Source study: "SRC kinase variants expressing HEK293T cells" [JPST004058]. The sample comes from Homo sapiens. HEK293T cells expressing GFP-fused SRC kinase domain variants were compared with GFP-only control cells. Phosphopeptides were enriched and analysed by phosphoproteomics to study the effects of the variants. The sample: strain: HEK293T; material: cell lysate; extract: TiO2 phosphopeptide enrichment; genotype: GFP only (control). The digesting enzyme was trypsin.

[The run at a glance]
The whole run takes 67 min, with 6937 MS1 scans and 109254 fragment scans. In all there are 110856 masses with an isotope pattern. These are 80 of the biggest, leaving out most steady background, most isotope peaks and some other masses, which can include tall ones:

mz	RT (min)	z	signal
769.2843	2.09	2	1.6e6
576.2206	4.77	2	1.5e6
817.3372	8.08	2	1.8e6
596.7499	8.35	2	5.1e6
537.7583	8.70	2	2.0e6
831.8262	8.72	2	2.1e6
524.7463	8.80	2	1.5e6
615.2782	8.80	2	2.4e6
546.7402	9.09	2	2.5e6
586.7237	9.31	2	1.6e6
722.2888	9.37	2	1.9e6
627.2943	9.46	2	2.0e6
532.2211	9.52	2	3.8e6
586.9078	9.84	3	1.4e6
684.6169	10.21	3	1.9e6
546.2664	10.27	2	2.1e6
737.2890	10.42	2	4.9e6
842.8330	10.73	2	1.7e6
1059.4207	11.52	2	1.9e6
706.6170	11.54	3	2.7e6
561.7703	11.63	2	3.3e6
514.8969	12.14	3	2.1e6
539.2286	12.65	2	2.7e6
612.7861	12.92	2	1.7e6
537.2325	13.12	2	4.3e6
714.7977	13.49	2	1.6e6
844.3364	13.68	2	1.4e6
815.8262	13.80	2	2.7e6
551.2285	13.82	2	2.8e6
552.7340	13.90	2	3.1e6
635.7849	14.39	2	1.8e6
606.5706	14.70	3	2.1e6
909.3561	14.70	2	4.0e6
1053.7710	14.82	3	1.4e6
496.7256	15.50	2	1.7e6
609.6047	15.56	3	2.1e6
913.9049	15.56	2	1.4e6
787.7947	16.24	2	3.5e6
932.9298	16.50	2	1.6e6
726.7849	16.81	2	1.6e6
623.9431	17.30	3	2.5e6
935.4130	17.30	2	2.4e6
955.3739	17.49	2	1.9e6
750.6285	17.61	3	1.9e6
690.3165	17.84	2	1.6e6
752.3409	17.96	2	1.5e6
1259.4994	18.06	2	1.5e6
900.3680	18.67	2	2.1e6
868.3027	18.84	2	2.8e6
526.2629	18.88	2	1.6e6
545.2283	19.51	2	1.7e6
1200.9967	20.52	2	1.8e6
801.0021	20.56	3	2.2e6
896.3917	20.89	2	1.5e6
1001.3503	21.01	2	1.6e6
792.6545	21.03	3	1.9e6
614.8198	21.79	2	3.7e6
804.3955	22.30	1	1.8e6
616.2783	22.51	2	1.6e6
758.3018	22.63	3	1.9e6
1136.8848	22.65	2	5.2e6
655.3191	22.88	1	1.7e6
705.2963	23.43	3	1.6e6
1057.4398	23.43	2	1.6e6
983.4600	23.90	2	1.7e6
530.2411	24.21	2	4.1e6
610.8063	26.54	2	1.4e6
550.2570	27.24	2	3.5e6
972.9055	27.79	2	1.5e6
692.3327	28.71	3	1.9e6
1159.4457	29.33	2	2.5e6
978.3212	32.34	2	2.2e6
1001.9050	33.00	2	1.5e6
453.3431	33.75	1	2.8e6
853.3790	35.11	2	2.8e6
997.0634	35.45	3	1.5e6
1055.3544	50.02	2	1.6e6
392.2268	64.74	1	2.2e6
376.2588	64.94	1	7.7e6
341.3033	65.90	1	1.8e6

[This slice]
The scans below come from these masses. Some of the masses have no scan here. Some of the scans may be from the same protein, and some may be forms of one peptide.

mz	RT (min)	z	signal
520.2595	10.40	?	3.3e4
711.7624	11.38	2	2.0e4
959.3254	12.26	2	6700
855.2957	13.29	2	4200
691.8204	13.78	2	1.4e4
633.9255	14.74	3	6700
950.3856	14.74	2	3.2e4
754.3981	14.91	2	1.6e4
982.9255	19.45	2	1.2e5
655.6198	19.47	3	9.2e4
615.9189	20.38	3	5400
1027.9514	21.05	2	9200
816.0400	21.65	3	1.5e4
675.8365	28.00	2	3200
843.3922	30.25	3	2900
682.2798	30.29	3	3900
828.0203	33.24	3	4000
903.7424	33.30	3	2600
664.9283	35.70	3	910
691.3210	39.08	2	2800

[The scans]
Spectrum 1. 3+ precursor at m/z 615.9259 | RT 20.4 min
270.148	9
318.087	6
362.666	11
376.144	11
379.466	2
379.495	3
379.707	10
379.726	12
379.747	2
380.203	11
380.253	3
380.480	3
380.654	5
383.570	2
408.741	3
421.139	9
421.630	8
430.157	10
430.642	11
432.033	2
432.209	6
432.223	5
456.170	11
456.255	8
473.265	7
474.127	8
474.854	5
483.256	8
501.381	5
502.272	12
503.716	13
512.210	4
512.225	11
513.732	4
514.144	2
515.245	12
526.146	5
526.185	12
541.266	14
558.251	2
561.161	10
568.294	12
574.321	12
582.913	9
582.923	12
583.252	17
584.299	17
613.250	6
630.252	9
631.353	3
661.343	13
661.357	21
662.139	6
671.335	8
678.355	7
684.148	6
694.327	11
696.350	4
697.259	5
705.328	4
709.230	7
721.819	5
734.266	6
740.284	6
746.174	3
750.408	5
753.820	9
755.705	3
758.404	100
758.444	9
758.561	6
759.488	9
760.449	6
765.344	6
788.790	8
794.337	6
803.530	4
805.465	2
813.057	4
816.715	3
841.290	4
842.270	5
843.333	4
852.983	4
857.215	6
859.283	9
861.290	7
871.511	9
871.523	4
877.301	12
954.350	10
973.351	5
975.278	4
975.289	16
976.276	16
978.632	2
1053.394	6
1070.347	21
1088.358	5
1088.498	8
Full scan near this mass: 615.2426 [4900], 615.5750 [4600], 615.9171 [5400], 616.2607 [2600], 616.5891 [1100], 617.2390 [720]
Best match: T(ph)QSSSC(cam)EDLPSTTQPK
ID confidence: long shot
Also possible: TQSSS(ph)C(cam)EDLPSTTQPK - long shot; TQSS(ph)SC(cam)EDLPSTTQPK - long shot; TQS(ph)SSC(cam)EDLPSTTQPK - long shot
Too few site-determining ions to place the modification firmly.
From: Isoform 3 of Peripheral plasma membrane protein CASK (CASK, O14936-3)
Marked peaks under the best match:
m/z 758.404: y7
m/z 661.357: y6
m/z 1070.347: b9-18
m/z 515.245: internal PSTTQ
m/z 574.321: y5
m/z 877.301: b8-98
m/z 379.707: y7^2
m/z 473.265: y4
m/z 1088.358: b9
m/z 975.278: b8

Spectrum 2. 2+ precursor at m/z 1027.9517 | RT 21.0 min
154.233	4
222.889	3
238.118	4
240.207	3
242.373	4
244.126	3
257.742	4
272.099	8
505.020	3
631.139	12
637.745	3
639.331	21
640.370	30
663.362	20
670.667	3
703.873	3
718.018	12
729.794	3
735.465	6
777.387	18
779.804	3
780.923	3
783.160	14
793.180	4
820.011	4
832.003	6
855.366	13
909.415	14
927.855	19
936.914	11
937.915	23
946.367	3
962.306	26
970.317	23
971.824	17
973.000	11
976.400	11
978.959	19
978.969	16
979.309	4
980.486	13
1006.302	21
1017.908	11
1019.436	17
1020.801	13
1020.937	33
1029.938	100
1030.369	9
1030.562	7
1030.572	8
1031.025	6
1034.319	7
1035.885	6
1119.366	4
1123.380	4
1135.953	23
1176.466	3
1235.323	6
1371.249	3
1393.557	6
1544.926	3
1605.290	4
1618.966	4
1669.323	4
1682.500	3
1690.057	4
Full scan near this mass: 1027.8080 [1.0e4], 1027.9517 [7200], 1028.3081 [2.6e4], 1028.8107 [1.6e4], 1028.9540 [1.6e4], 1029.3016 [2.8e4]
Best match: IAC(cam)KS(ph)PPPESMDTPTSTR
ID confidence: toss-up
Also possible: IAC(cam)KSPPPES(ph)MDTPTSTR - long shot
Too few site-determining ions to place the modification firmly.
From: Proliferation marker protein Ki-67 (MKI67, P46013), if the peptide is right
Marked peaks under the best match:
m/z 639.331: b6-98
m/z 978.959: precursor-98^2
m/z 777.387: y7
m/z 1019.436: precursor-17^2
m/z 1393.557: b12

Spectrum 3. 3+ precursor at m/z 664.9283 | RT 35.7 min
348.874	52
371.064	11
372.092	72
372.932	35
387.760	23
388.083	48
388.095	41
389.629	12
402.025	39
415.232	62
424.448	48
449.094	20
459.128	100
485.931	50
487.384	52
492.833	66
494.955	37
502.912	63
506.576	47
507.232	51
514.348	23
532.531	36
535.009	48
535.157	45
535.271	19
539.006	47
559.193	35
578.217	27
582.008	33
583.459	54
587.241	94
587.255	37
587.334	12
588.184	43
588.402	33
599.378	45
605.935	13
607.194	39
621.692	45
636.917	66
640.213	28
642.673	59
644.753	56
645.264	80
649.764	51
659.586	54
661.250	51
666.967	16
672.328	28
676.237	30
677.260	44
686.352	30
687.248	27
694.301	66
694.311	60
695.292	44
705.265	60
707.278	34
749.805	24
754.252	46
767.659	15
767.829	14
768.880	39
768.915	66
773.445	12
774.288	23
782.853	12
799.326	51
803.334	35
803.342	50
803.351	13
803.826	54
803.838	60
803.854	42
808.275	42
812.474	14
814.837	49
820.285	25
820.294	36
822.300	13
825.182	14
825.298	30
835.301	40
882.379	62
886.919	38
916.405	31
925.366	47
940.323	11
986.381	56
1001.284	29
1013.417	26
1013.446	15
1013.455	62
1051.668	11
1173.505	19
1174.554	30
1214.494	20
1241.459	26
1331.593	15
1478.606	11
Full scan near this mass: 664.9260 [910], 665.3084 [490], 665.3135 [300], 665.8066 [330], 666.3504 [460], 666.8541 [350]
Best match: SGY(ph)AFVDC(cam)PDEHWAMK
ID confidence: very likely
Also possible: nothing close
From: Insulin-like growth factor 2 mRNA-binding protein 1 (IGF2BP1, Q9NZI8)
Marked peaks:
m/z 459.128: b4
m/z 587.241: y9^2
m/z 694.301: y11^2
m/z 1013.455: y8
m/z 705.265: b6
m/z 803.838: y13^2 isotope
m/z 644.753: y10^2
m/z 507.232: y8^2
m/z 803.342: y13^2
m/z 588.184: b5-18
m/z 388.095: b3
m/z 820.294: b7
m/z 916.405: y7
m/z 672.328: y5
m/z 687.248: b6-18
m/z 535.271: y4
m/z 1173.505: y9
m/z 767.829: y12^2

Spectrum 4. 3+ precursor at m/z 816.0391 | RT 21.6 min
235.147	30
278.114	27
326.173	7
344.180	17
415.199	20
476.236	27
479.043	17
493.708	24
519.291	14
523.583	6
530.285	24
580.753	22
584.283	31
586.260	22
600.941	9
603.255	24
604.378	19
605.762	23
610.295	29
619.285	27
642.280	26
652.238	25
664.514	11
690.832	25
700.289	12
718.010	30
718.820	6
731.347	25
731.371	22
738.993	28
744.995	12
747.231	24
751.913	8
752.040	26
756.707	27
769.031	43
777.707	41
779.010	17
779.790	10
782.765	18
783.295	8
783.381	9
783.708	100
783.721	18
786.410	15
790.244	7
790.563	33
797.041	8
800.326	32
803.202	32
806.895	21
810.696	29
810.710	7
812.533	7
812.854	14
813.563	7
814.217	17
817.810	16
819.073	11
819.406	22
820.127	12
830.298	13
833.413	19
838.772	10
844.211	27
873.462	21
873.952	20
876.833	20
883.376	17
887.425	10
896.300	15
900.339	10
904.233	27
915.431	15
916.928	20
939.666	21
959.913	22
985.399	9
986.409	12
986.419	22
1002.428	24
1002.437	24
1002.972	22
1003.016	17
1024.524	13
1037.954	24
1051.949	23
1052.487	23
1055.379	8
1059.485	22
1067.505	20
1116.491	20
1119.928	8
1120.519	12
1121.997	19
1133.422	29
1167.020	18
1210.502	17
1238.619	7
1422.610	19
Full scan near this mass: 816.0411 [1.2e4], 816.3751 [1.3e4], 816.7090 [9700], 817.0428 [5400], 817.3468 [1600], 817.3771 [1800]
Best match: ITEVSC(cam)KS(ph)PQPDPVKT(ph)PTSSK
ID confidence: likely
Also possible: ITEVS(ph)C(cam)KSPQPDPVKT(ph)PTSSK - long shot; ITEVSC(cam)KS(ph)PQPDPVKTPTSS(ph)K - long shot; ITEVSC(cam)KS(ph)PQPDPVKTPTS(ph)SK - long shot
Too few site-determining ions to place the modification firmly.
From: Proliferation marker protein Ki-67 (MKI67, P46013)
Marked peaks under the best match:
m/z 610.295: y11-17^2
m/z 731.347: y13^2
m/z 1002.428: y17^2
m/z 530.285: b5
m/z 605.762: b10^2
m/z 1051.949: y18^2
m/z 1002.972: y18-98^2
m/z 1067.505: y19-98^2
m/z 1116.491: y19^2
m/z 1422.610: b12
m/z 1167.020: y20^2
m/z 783.721: precursor-98^3 isotope
m/z 1210.502: b10
m/z 344.180: b3
m/z 915.431: b16-98^2
m/z 1024.524: y9
m/z 700.289: y6
m/z 887.425: b8-98
m/z 985.399: b8
m/z 783.381: precursor-98^3
m/z 326.173: b3-18

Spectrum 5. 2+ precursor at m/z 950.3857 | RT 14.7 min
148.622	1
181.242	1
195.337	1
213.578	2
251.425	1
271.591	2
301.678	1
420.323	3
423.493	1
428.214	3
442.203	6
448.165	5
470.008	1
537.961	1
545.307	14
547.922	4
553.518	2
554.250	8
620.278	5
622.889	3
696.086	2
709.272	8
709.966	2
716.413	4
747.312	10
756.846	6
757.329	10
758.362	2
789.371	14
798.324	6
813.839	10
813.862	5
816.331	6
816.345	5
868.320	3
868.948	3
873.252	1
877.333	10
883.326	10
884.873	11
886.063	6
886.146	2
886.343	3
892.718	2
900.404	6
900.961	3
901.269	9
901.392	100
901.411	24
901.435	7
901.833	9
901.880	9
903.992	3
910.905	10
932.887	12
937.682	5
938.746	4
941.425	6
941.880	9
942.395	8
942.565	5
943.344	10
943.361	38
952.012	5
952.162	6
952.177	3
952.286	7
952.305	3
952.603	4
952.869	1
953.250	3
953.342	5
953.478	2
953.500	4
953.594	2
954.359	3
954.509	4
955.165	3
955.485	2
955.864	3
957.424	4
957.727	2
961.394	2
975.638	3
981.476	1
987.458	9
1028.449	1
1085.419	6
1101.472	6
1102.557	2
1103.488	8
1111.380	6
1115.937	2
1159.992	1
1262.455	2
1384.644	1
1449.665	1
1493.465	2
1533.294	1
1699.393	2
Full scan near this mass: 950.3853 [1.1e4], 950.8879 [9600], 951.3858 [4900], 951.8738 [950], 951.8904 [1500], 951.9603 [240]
Best match: GTDDSPKDS(ph)QEDLQER
ID confidence: very likely
Also possible: nothing close
From: Transcription elongation factor A protein-like 3 (TCEAL3, Q969E4) (or a close relative)
Marked peaks:
m/z 901.392: precursor-98^2
m/z 545.307: y4
m/z 789.371: y6
m/z 813.839: y13^2
m/z 747.312: y12-18^2
m/z 941.880: precursor-17^2
m/z 900.404: y7-17
m/z 1101.472: y9-98
m/z 798.324: b8-18
m/z 816.331: b8
m/z 1111.380: b10
m/z 428.214: internal DSPK

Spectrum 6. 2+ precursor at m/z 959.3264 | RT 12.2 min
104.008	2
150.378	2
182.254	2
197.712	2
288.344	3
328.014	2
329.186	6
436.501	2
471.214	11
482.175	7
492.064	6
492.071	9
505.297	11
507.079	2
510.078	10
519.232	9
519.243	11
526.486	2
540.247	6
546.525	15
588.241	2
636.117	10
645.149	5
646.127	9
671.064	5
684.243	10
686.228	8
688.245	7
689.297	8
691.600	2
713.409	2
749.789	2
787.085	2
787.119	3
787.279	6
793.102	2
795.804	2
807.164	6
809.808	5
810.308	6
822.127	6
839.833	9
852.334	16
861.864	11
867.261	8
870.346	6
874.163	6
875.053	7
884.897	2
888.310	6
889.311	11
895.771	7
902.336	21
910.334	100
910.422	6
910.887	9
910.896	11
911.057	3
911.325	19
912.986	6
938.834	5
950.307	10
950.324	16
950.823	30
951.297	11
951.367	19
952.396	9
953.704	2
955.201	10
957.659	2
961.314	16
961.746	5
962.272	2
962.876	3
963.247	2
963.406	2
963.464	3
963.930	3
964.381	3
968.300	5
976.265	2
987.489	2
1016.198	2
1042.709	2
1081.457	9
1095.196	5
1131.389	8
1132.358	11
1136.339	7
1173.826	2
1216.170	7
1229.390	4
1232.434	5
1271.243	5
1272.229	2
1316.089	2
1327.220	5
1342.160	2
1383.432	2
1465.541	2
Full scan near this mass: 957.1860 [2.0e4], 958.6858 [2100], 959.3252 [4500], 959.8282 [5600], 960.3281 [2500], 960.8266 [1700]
Best match: KSDAS(ph)DMNSDTS(ph)PSC(cam)R
ID confidence: toss-up
Also possible: KSDASDMNS(ph)DTS(ph)PSC(cam)R - long shot; KS(ph)DASDMNSDTS(ph)PSC(cam)R - long shot
Too few site-determining ions to place the modification firmly.
From: Proline and serine-rich protein 2 (PROSER2, Q86WR7), if the peptide is right
Marked peaks under the best match:
m/z 910.334: precursor-98^2
m/z 950.823: precursor-17^2
m/z 950.324: precursor-18^2
m/z 471.214: b5-98
m/z 519.232: y4
m/z 686.228: y5
m/z 689.297: y6-98
m/z 787.279: y6
m/z 1232.434: b11

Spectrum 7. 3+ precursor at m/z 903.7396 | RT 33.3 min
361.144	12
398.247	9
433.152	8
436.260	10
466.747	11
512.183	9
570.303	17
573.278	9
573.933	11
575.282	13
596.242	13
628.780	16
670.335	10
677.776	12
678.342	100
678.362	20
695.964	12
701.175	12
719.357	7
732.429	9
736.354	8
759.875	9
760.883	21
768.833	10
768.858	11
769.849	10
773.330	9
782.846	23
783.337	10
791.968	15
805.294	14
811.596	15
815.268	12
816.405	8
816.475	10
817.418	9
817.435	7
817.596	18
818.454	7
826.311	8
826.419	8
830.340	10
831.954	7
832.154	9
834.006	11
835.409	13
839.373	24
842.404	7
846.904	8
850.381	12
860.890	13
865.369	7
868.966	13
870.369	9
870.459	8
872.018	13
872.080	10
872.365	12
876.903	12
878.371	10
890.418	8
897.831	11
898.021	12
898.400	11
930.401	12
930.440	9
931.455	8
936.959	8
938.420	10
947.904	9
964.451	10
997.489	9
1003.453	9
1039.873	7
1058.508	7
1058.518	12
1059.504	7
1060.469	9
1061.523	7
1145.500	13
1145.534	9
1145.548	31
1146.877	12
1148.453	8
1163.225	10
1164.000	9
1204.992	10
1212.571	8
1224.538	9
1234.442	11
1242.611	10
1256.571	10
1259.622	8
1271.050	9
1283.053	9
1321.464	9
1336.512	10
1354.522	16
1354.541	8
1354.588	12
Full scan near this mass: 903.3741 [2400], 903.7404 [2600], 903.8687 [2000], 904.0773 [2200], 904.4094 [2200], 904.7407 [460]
Best match: AVLTS(ph)QKSS(ph)EYPISQNPEGLSADK
ID confidence: long shot
Also possible: AVLTS(ph)QKS(ph)SEYPISQNPEGLSADK - long shot; AVLTSQKS(ph)S(ph)EYPISQNPEGLSADK - long shot; AVLT(ph)S(ph)QKSSEYPISQNPEGLSADK - long shot
Too few site-determining ions to place the modification firmly.
From: Breast cancer type 1 susceptibility protein (BRCA1, P38398), if the peptide is right
Marked peaks under the best match:
m/z 678.342: y13^2
m/z 1145.548: y11
m/z 782.846: b13^2
m/z 628.780: b11-98^2
m/z 1145.500: b20^2
m/z 596.242: b10^2
m/z 677.776: b11^2
m/z 898.400: b16-98^2
m/z 964.451: b9-98
m/z 1256.571: b11-98
m/z 1204.992: y21-17^2
m/z 1336.512: b11-18
m/z 759.875: y14^2
m/z 1224.538: b22^2
m/z 930.440: y9
m/z 573.278: y11^2
m/z 1060.469: b18^2
m/z 816.405: y8
m/z 1354.541: b11
m/z 719.357: y7
m/z 1059.504: y10 isotope
m/z 1058.508: y10

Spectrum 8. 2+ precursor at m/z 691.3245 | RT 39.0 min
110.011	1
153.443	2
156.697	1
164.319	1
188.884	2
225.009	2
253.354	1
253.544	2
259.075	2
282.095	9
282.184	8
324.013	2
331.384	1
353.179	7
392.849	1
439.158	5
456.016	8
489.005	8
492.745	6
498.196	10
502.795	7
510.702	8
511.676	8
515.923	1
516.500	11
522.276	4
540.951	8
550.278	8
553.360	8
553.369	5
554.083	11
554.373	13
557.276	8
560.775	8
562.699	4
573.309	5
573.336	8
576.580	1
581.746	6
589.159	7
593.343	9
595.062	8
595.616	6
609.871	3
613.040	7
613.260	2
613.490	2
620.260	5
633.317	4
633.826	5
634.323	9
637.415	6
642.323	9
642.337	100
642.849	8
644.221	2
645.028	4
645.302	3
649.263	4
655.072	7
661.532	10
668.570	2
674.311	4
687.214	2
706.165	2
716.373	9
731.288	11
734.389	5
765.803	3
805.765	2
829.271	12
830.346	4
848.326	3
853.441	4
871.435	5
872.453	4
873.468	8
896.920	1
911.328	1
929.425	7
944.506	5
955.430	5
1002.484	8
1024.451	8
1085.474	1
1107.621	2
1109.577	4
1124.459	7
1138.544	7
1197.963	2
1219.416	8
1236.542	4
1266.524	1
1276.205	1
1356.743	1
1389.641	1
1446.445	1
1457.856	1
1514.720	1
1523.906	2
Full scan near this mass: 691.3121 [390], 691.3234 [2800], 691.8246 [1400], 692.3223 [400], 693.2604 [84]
Best match: S(ph)LVMHT(ph)PPVLK
ID confidence: near certain
Also possible: nothing close
From: Proliferation marker protein Ki-67 (MKI67, P46013)
Marked peaks:
m/z 642.337: precursor-98^2
m/z 829.271: b6
m/z 731.288: b6-98
m/z 716.373: y6-18
m/z 550.278: b5-98
m/z 282.184: b3-98
m/z 1002.484: y8
m/z 492.745: y8-18^2
m/z 871.435: y7
m/z 734.389: y6
m/z 553.369: y5
m/z 853.441: y7-18

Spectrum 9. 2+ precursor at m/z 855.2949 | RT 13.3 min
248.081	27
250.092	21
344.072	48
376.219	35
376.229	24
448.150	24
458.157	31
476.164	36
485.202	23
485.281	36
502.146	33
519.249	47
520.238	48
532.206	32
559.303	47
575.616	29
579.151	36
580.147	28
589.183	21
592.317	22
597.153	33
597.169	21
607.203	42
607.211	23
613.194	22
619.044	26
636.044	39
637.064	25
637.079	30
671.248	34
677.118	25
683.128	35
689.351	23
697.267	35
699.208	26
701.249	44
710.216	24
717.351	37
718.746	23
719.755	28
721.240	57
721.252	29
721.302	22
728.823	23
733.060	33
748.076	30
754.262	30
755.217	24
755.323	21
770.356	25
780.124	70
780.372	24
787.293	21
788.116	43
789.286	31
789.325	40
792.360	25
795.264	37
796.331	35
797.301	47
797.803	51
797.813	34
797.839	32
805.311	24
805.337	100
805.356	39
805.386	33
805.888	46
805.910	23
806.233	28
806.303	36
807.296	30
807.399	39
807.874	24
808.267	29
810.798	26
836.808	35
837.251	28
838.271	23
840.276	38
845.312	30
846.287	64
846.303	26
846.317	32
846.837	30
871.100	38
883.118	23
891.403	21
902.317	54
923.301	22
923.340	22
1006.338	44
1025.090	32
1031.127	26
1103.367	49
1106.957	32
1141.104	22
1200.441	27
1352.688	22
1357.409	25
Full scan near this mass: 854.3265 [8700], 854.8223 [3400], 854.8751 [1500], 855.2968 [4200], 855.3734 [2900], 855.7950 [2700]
Best match: SDASDMNSDTS(ph)PSC(cam)R
ID confidence: likely
Also possible: SDASDMNSDTSPS(ph)C(cam)R - long shot
Too few site-determining ions to place the modification firmly.
From: Proline and serine-rich protein 2 (PROSER2, Q86WR7)
Marked peaks under the best match:
m/z 846.287: precursor-18^2
m/z 721.240: b7
m/z 902.317: y7
m/z 1103.367: y9
m/z 1006.338: b10-18
m/z 607.203: b6
m/z 806.303: precursor-98^2
m/z 476.164: b5
m/z 458.157: b5-18
m/z 754.262: y13^2
m/z 808.267: b8
m/z 1357.409: b13-18
m/z 718.746: y12^2
m/z 923.301: b9
m/z 589.183: b6-18
m/z 787.293: y6

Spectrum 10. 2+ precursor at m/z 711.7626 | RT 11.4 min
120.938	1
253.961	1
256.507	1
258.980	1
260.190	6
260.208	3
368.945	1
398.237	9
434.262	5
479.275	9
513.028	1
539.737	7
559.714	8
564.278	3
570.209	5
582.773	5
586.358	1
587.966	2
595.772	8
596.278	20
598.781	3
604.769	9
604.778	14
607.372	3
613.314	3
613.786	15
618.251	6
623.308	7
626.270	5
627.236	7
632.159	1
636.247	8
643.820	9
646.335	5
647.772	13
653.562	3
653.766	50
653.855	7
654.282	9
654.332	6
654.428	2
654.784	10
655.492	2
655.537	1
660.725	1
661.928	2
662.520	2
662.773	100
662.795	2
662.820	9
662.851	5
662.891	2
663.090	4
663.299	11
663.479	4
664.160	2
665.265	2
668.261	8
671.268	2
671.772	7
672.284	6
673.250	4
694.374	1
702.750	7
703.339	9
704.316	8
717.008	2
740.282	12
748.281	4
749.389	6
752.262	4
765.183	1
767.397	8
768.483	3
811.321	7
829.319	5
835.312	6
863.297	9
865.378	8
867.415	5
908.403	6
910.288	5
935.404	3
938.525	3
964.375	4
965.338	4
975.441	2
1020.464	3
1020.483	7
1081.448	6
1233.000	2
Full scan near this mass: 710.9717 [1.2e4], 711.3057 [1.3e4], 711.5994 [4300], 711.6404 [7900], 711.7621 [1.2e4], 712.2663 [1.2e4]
Best match: SC(cam)GHQTSAS(ph)S(ph)LK
ID confidence: toss-up
Also possible: SC(cam)GHQTS(ph)ASS(ph)LK - long shot; SC(cam)GHQTS(ph)AS(ph)SLK - long shot
Too few site-determining ions to place the modification firmly.
From: Ras-related GTP-binding protein C (RRAGC, Q9HB90)
Marked peaks under the best match:
m/z 662.773: precursor-98^2
m/z 740.282: b7-18
m/z 654.282: y6-98
m/z 559.714: y9^2
m/z 702.750: precursor-18^2
m/z 811.321: b8-18
m/z 835.312: y7-18
m/z 829.319: b8
m/z 570.209: b5
m/z 752.262: y6
m/z 1020.464: y9-98
m/z 671.268: b6

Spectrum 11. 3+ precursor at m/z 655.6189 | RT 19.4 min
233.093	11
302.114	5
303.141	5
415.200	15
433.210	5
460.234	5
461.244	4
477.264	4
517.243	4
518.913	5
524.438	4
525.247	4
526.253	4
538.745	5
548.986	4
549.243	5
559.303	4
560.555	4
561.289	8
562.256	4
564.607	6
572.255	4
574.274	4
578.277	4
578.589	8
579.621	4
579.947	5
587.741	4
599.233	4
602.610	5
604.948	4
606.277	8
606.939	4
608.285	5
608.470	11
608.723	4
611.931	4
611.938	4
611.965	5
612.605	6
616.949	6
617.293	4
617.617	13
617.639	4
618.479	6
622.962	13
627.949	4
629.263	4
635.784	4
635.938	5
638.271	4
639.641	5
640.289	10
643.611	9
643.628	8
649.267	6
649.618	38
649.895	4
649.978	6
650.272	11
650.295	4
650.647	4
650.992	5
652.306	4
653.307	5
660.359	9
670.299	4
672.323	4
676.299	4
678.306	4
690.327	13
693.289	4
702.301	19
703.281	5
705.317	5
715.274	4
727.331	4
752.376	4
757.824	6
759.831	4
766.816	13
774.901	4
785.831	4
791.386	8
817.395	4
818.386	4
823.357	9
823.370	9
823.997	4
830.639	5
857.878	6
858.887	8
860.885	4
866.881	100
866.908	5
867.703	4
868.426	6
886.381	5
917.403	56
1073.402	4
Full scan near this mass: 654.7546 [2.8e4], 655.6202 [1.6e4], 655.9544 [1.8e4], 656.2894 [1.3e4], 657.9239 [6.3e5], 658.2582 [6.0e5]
Best match: MTSLETKTS(ph)DTETEPSK
ID confidence: very likely
Also possible: nothing close
From: Proliferation marker protein Ki-67 (MKI67, P46013)
Marked peaks:
m/z 866.881: y15^2
m/z 917.403: y16^2
m/z 649.618: precursor-18^3
m/z 702.301: y12^2
m/z 415.200: b4-18
m/z 766.816: y13^2
m/z 622.962: precursor-98^3
m/z 690.327: y6
m/z 233.093: b2
m/z 823.370: y14^2
m/z 561.289: y5
m/z 791.386: b7
m/z 857.878: y15-18^2
m/z 868.426: y16-98^2
m/z 757.824: y13-18^2
m/z 653.307: y12-98^2
m/z 302.114: b3-18
m/z 433.210: b4
m/z 549.243: y14^3
m/z 460.234: y4
m/z 538.745: b10-98^2
m/z 562.256: b5
m/z 629.263: b11-18^2
m/z 693.289: y12-18^2
m/z 1073.402: y9
m/z 638.271: b11^2
m/z 611.938: y16^3
m/z 587.741: b10^2
m/z 672.323: y6-18
m/z 860.885: b16-98^2

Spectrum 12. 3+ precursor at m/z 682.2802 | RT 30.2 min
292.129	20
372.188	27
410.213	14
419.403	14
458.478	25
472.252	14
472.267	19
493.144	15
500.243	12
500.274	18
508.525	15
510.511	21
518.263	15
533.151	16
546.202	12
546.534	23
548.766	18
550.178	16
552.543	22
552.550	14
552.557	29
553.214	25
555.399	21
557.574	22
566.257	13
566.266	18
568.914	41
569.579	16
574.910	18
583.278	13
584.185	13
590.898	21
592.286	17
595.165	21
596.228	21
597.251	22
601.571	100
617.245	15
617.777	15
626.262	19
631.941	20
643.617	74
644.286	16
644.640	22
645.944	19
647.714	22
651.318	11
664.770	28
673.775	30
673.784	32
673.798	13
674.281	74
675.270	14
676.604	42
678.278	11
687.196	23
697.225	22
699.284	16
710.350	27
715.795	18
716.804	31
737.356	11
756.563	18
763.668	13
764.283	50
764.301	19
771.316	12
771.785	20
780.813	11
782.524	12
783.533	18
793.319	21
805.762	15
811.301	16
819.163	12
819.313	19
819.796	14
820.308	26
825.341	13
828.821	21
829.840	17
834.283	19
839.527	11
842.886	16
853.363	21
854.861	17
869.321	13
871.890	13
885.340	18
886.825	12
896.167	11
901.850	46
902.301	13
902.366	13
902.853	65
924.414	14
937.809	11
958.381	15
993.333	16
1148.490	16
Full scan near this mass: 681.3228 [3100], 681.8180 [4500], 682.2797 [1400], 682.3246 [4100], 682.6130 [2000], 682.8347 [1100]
Best match: ELFQT(ph)PGHTEESMTDDK
ID confidence: toss-up
Also possible: ELFQTPGHTEES(ph)MTDDK - long shot; ELFQTPGHT(ph)EESMTDDK - long shot
Too few site-determining ions to place the modification firmly.
From: Proliferation marker protein Ki-67 (MKI67, P46013)
Marked peaks under the best match:
m/z 601.571: y15^3
m/z 764.283: y13^2
m/z 901.850: y15^2
m/z 676.604: precursor-17^3
m/z 673.784: y12^2
m/z 664.770: y12-18^2
m/z 372.188: b3-18
m/z 853.363: b7
m/z 819.313: y14-18^2
m/z 699.284: b5
m/z 518.263: b4
m/z 958.381: y16^2
m/z 819.796: y14-17^2
m/z 675.270: b11^2
m/z 552.550: y14^3
m/z 825.341: y7
m/z 500.243: b4-18
m/z 678.278: y6-18

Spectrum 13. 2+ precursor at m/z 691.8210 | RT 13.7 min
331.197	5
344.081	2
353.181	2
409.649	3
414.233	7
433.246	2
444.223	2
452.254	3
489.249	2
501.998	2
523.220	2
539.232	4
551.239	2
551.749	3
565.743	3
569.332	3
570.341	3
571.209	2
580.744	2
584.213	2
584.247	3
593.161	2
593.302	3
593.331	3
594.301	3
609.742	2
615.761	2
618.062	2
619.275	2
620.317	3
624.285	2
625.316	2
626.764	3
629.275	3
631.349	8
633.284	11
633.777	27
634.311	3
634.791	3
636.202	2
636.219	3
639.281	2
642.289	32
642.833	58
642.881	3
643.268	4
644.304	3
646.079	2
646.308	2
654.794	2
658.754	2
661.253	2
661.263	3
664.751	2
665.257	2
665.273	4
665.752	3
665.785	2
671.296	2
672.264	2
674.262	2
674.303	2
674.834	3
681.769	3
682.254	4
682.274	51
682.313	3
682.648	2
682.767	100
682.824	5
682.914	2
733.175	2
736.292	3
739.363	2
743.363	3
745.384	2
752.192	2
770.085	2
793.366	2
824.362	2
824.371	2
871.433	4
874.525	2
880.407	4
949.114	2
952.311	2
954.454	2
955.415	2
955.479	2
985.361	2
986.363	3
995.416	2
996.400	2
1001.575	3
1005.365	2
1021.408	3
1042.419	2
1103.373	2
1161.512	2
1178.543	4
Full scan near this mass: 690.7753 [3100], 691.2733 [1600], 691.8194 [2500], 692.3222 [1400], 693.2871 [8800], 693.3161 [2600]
Best match: GRDVESVQT(ph)PSK
ID confidence: very likely
Also possible: nothing close
From: Proliferation marker protein Ki-67 (MKI67, P46013)
Marked peaks:
m/z 642.833: precursor-98^2
m/z 414.233: y4-98
m/z 682.824: precursor-18^2
m/z 331.197: y3
m/z 871.433: b8
m/z 743.363: b7
m/z 644.304: b6
m/z 955.415: y8
m/z 654.794: y11-17^2
m/z 954.454: b9-98

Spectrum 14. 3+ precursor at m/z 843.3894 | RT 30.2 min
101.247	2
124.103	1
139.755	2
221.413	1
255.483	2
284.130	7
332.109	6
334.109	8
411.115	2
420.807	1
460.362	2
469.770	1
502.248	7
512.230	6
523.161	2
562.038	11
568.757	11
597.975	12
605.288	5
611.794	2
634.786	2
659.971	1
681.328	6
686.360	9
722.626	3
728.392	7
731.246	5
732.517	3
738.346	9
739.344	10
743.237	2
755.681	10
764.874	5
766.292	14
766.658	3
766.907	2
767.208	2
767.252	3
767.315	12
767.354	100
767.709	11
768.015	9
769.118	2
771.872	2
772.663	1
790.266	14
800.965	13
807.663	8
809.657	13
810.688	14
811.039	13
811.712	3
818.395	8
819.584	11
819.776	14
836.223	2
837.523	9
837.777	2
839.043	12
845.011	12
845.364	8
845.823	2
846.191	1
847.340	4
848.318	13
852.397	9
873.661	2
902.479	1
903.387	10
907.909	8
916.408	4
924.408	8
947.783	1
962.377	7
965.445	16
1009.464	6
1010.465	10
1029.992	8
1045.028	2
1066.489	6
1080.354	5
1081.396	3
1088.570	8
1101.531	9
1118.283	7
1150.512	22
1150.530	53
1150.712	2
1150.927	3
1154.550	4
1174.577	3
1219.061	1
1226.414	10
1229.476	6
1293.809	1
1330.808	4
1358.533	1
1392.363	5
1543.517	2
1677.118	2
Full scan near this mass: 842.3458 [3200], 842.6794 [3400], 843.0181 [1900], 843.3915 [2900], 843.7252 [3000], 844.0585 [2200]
Best match: VEPADSVESSPPSITHS(ph)PQNELK
ID confidence: toss-up
Also possible: VEPADSVESS(ph)PPSITHSPQNELK - long shot; VEPADSVESSPPSIT(ph)HSPQNELK - long shot
Too few site-determining ions to place the modification firmly.
From: Zinc finger protein 800 (ZNF800, Q2TB10), if the peptide is right
Marked peaks under the best match:
m/z 767.354: y21^3
m/z 1150.530: y21^2
m/z 965.445: y17^2
m/z 1101.531: y21-98^2
m/z 728.392: y6
m/z 512.230: b5
m/z 1066.489: y19^2

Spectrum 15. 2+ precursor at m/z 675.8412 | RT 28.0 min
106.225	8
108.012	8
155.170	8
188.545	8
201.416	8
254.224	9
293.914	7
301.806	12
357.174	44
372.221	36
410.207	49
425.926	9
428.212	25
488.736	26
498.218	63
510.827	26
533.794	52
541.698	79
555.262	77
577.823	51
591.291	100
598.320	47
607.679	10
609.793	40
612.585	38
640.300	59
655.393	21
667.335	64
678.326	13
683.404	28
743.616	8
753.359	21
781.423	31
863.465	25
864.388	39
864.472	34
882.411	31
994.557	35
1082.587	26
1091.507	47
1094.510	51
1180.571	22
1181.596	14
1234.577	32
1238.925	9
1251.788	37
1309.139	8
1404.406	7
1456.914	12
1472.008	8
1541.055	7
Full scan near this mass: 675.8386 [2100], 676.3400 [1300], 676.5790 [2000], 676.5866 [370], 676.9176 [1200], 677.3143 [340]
Best match: VAADLQLST(ph)PQK
ID confidence: toss-up
Also possible: VAADLQLS(ph)TPQK - long shot
Too few site-determining ions to place the modification firmly.
From: Zinc finger protein 644 (ZNF644, Q9H582)
Marked peaks under the best match:
m/z 555.262: y9^2
m/z 667.335: precursor-17^2
m/z 598.320: b6
m/z 1091.507: y9-18
m/z 357.174: b4
m/z 864.388: y7-17
m/z 372.221: y3
m/z 1234.577: y11-17
m/z 781.423: b8-17
m/z 1082.587: y10-98
m/z 428.212: internal ADLQ
m/z 1180.571: y10
m/z 753.359: y6

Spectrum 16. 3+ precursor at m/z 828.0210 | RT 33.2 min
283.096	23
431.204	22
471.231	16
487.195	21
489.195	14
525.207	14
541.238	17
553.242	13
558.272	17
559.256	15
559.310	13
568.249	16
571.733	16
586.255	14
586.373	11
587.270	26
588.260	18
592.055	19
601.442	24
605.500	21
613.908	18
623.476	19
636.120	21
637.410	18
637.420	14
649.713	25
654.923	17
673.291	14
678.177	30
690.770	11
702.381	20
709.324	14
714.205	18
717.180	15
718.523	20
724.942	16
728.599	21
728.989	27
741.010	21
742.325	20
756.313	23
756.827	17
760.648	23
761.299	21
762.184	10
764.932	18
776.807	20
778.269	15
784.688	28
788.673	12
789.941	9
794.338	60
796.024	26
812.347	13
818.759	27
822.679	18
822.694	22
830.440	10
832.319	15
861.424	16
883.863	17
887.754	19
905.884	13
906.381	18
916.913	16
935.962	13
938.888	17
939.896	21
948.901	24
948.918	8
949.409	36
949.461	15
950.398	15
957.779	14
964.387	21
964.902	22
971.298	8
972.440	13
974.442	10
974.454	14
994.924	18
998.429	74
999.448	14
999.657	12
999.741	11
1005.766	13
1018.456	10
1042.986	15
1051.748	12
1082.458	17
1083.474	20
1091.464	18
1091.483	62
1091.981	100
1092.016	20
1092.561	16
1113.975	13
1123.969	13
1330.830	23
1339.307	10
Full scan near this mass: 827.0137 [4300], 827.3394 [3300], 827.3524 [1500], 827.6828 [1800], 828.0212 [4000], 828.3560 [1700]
Best match: DGQWVSDALPAAEGGS(ph)RDQEEGK
ID confidence: very likely
Also possible: nothing close
From: Chromodomain-helicase-DNA-binding protein 1-like (CHD1L, Q86WJ1)
Marked peaks:
m/z 1091.981: y20^2 isotope
m/z 998.429: y19^2
m/z 1091.483: y20^2
m/z 949.409: y18^2 isotope
m/z 587.270: y11-98^2
m/z 948.901: y18^2
m/z 431.204: y7^2
m/z 487.195: b4
m/z 939.896: y18-18^2
m/z 1082.458: y20-18^2
m/z 571.733: y10^2
m/z 568.249: b5-18
m/z 949.461: y19-98^2
m/z 673.291: b6
m/z 586.255: b5
m/z 812.347: y15^2
m/z 972.440: b9

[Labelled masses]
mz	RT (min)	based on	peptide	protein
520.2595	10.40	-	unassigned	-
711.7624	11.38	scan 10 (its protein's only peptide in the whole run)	SC(cam)GHQTSAS(ph)S(ph)LK (site uncertain)	RRAGC (rests on one peptide)
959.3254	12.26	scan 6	KSDAS(ph)DMNSDTS(ph)PSC(cam)R (only a guess)	PROSER2, if the peptide is right
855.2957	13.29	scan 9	SDASDMNSDTS(ph)PSC(cam)R (site uncertain)	PROSER2
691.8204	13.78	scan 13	GRDVESVQT(ph)PSK	MKI67
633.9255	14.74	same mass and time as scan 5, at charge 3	GTDDSPKDS(ph)QEDLQER	TCEAL3 (or a close relative)
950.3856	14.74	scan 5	GTDDSPKDS(ph)QEDLQER	TCEAL3 (or a close relative)
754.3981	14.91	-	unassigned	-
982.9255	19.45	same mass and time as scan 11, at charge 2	MTSLETKTS(ph)DTETEPSK	MKI67
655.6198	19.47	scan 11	MTSLETKTS(ph)DTETEPSK	MKI67
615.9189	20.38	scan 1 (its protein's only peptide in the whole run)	T(ph)QSSSC(cam)EDLPSTTQPK (site uncertain)	CASK (rests on one peptide)
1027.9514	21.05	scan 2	IAC(cam)KS(ph)PPPESMDTPTSTR (only a guess)	MKI67, if the peptide is right
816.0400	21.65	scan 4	ITEVSC(cam)KS(ph)PQPDPVKT(ph)PTSSK (site uncertain)	MKI67
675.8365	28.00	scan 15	VAADLQLST(ph)PQK (site uncertain)	ZNF644
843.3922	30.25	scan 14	VEPADSVESSPPSITHS(ph)PQNELK (only a guess)	ZNF800, if the peptide is right
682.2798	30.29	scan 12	ELFQT(ph)PGHTEESMTDDK (site uncertain)	MKI67
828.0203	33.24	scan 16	DGQWVSDALPAAEGGS(ph)RDQEEGK	CHD1L
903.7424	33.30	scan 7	AVLTS(ph)QKSS(ph)EYPISQNPEGLSADK (only a guess)	BRCA1, if the peptide is right
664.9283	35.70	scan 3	SGY(ph)AFVDC(cam)PDEHWAMK	IGF2BP1
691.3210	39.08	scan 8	S(ph)LVMHT(ph)PPVLK	MKI67

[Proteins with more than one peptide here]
- Scans 4, 8, 11, 12 and 13: 5 peptides of Proliferation marker protein Ki-67 (MKI67, P46013). These scans cover residues 320-331, 538-548, 851-867 and 1959-1996 of its 3256 residues. Scan 2 may belong here too.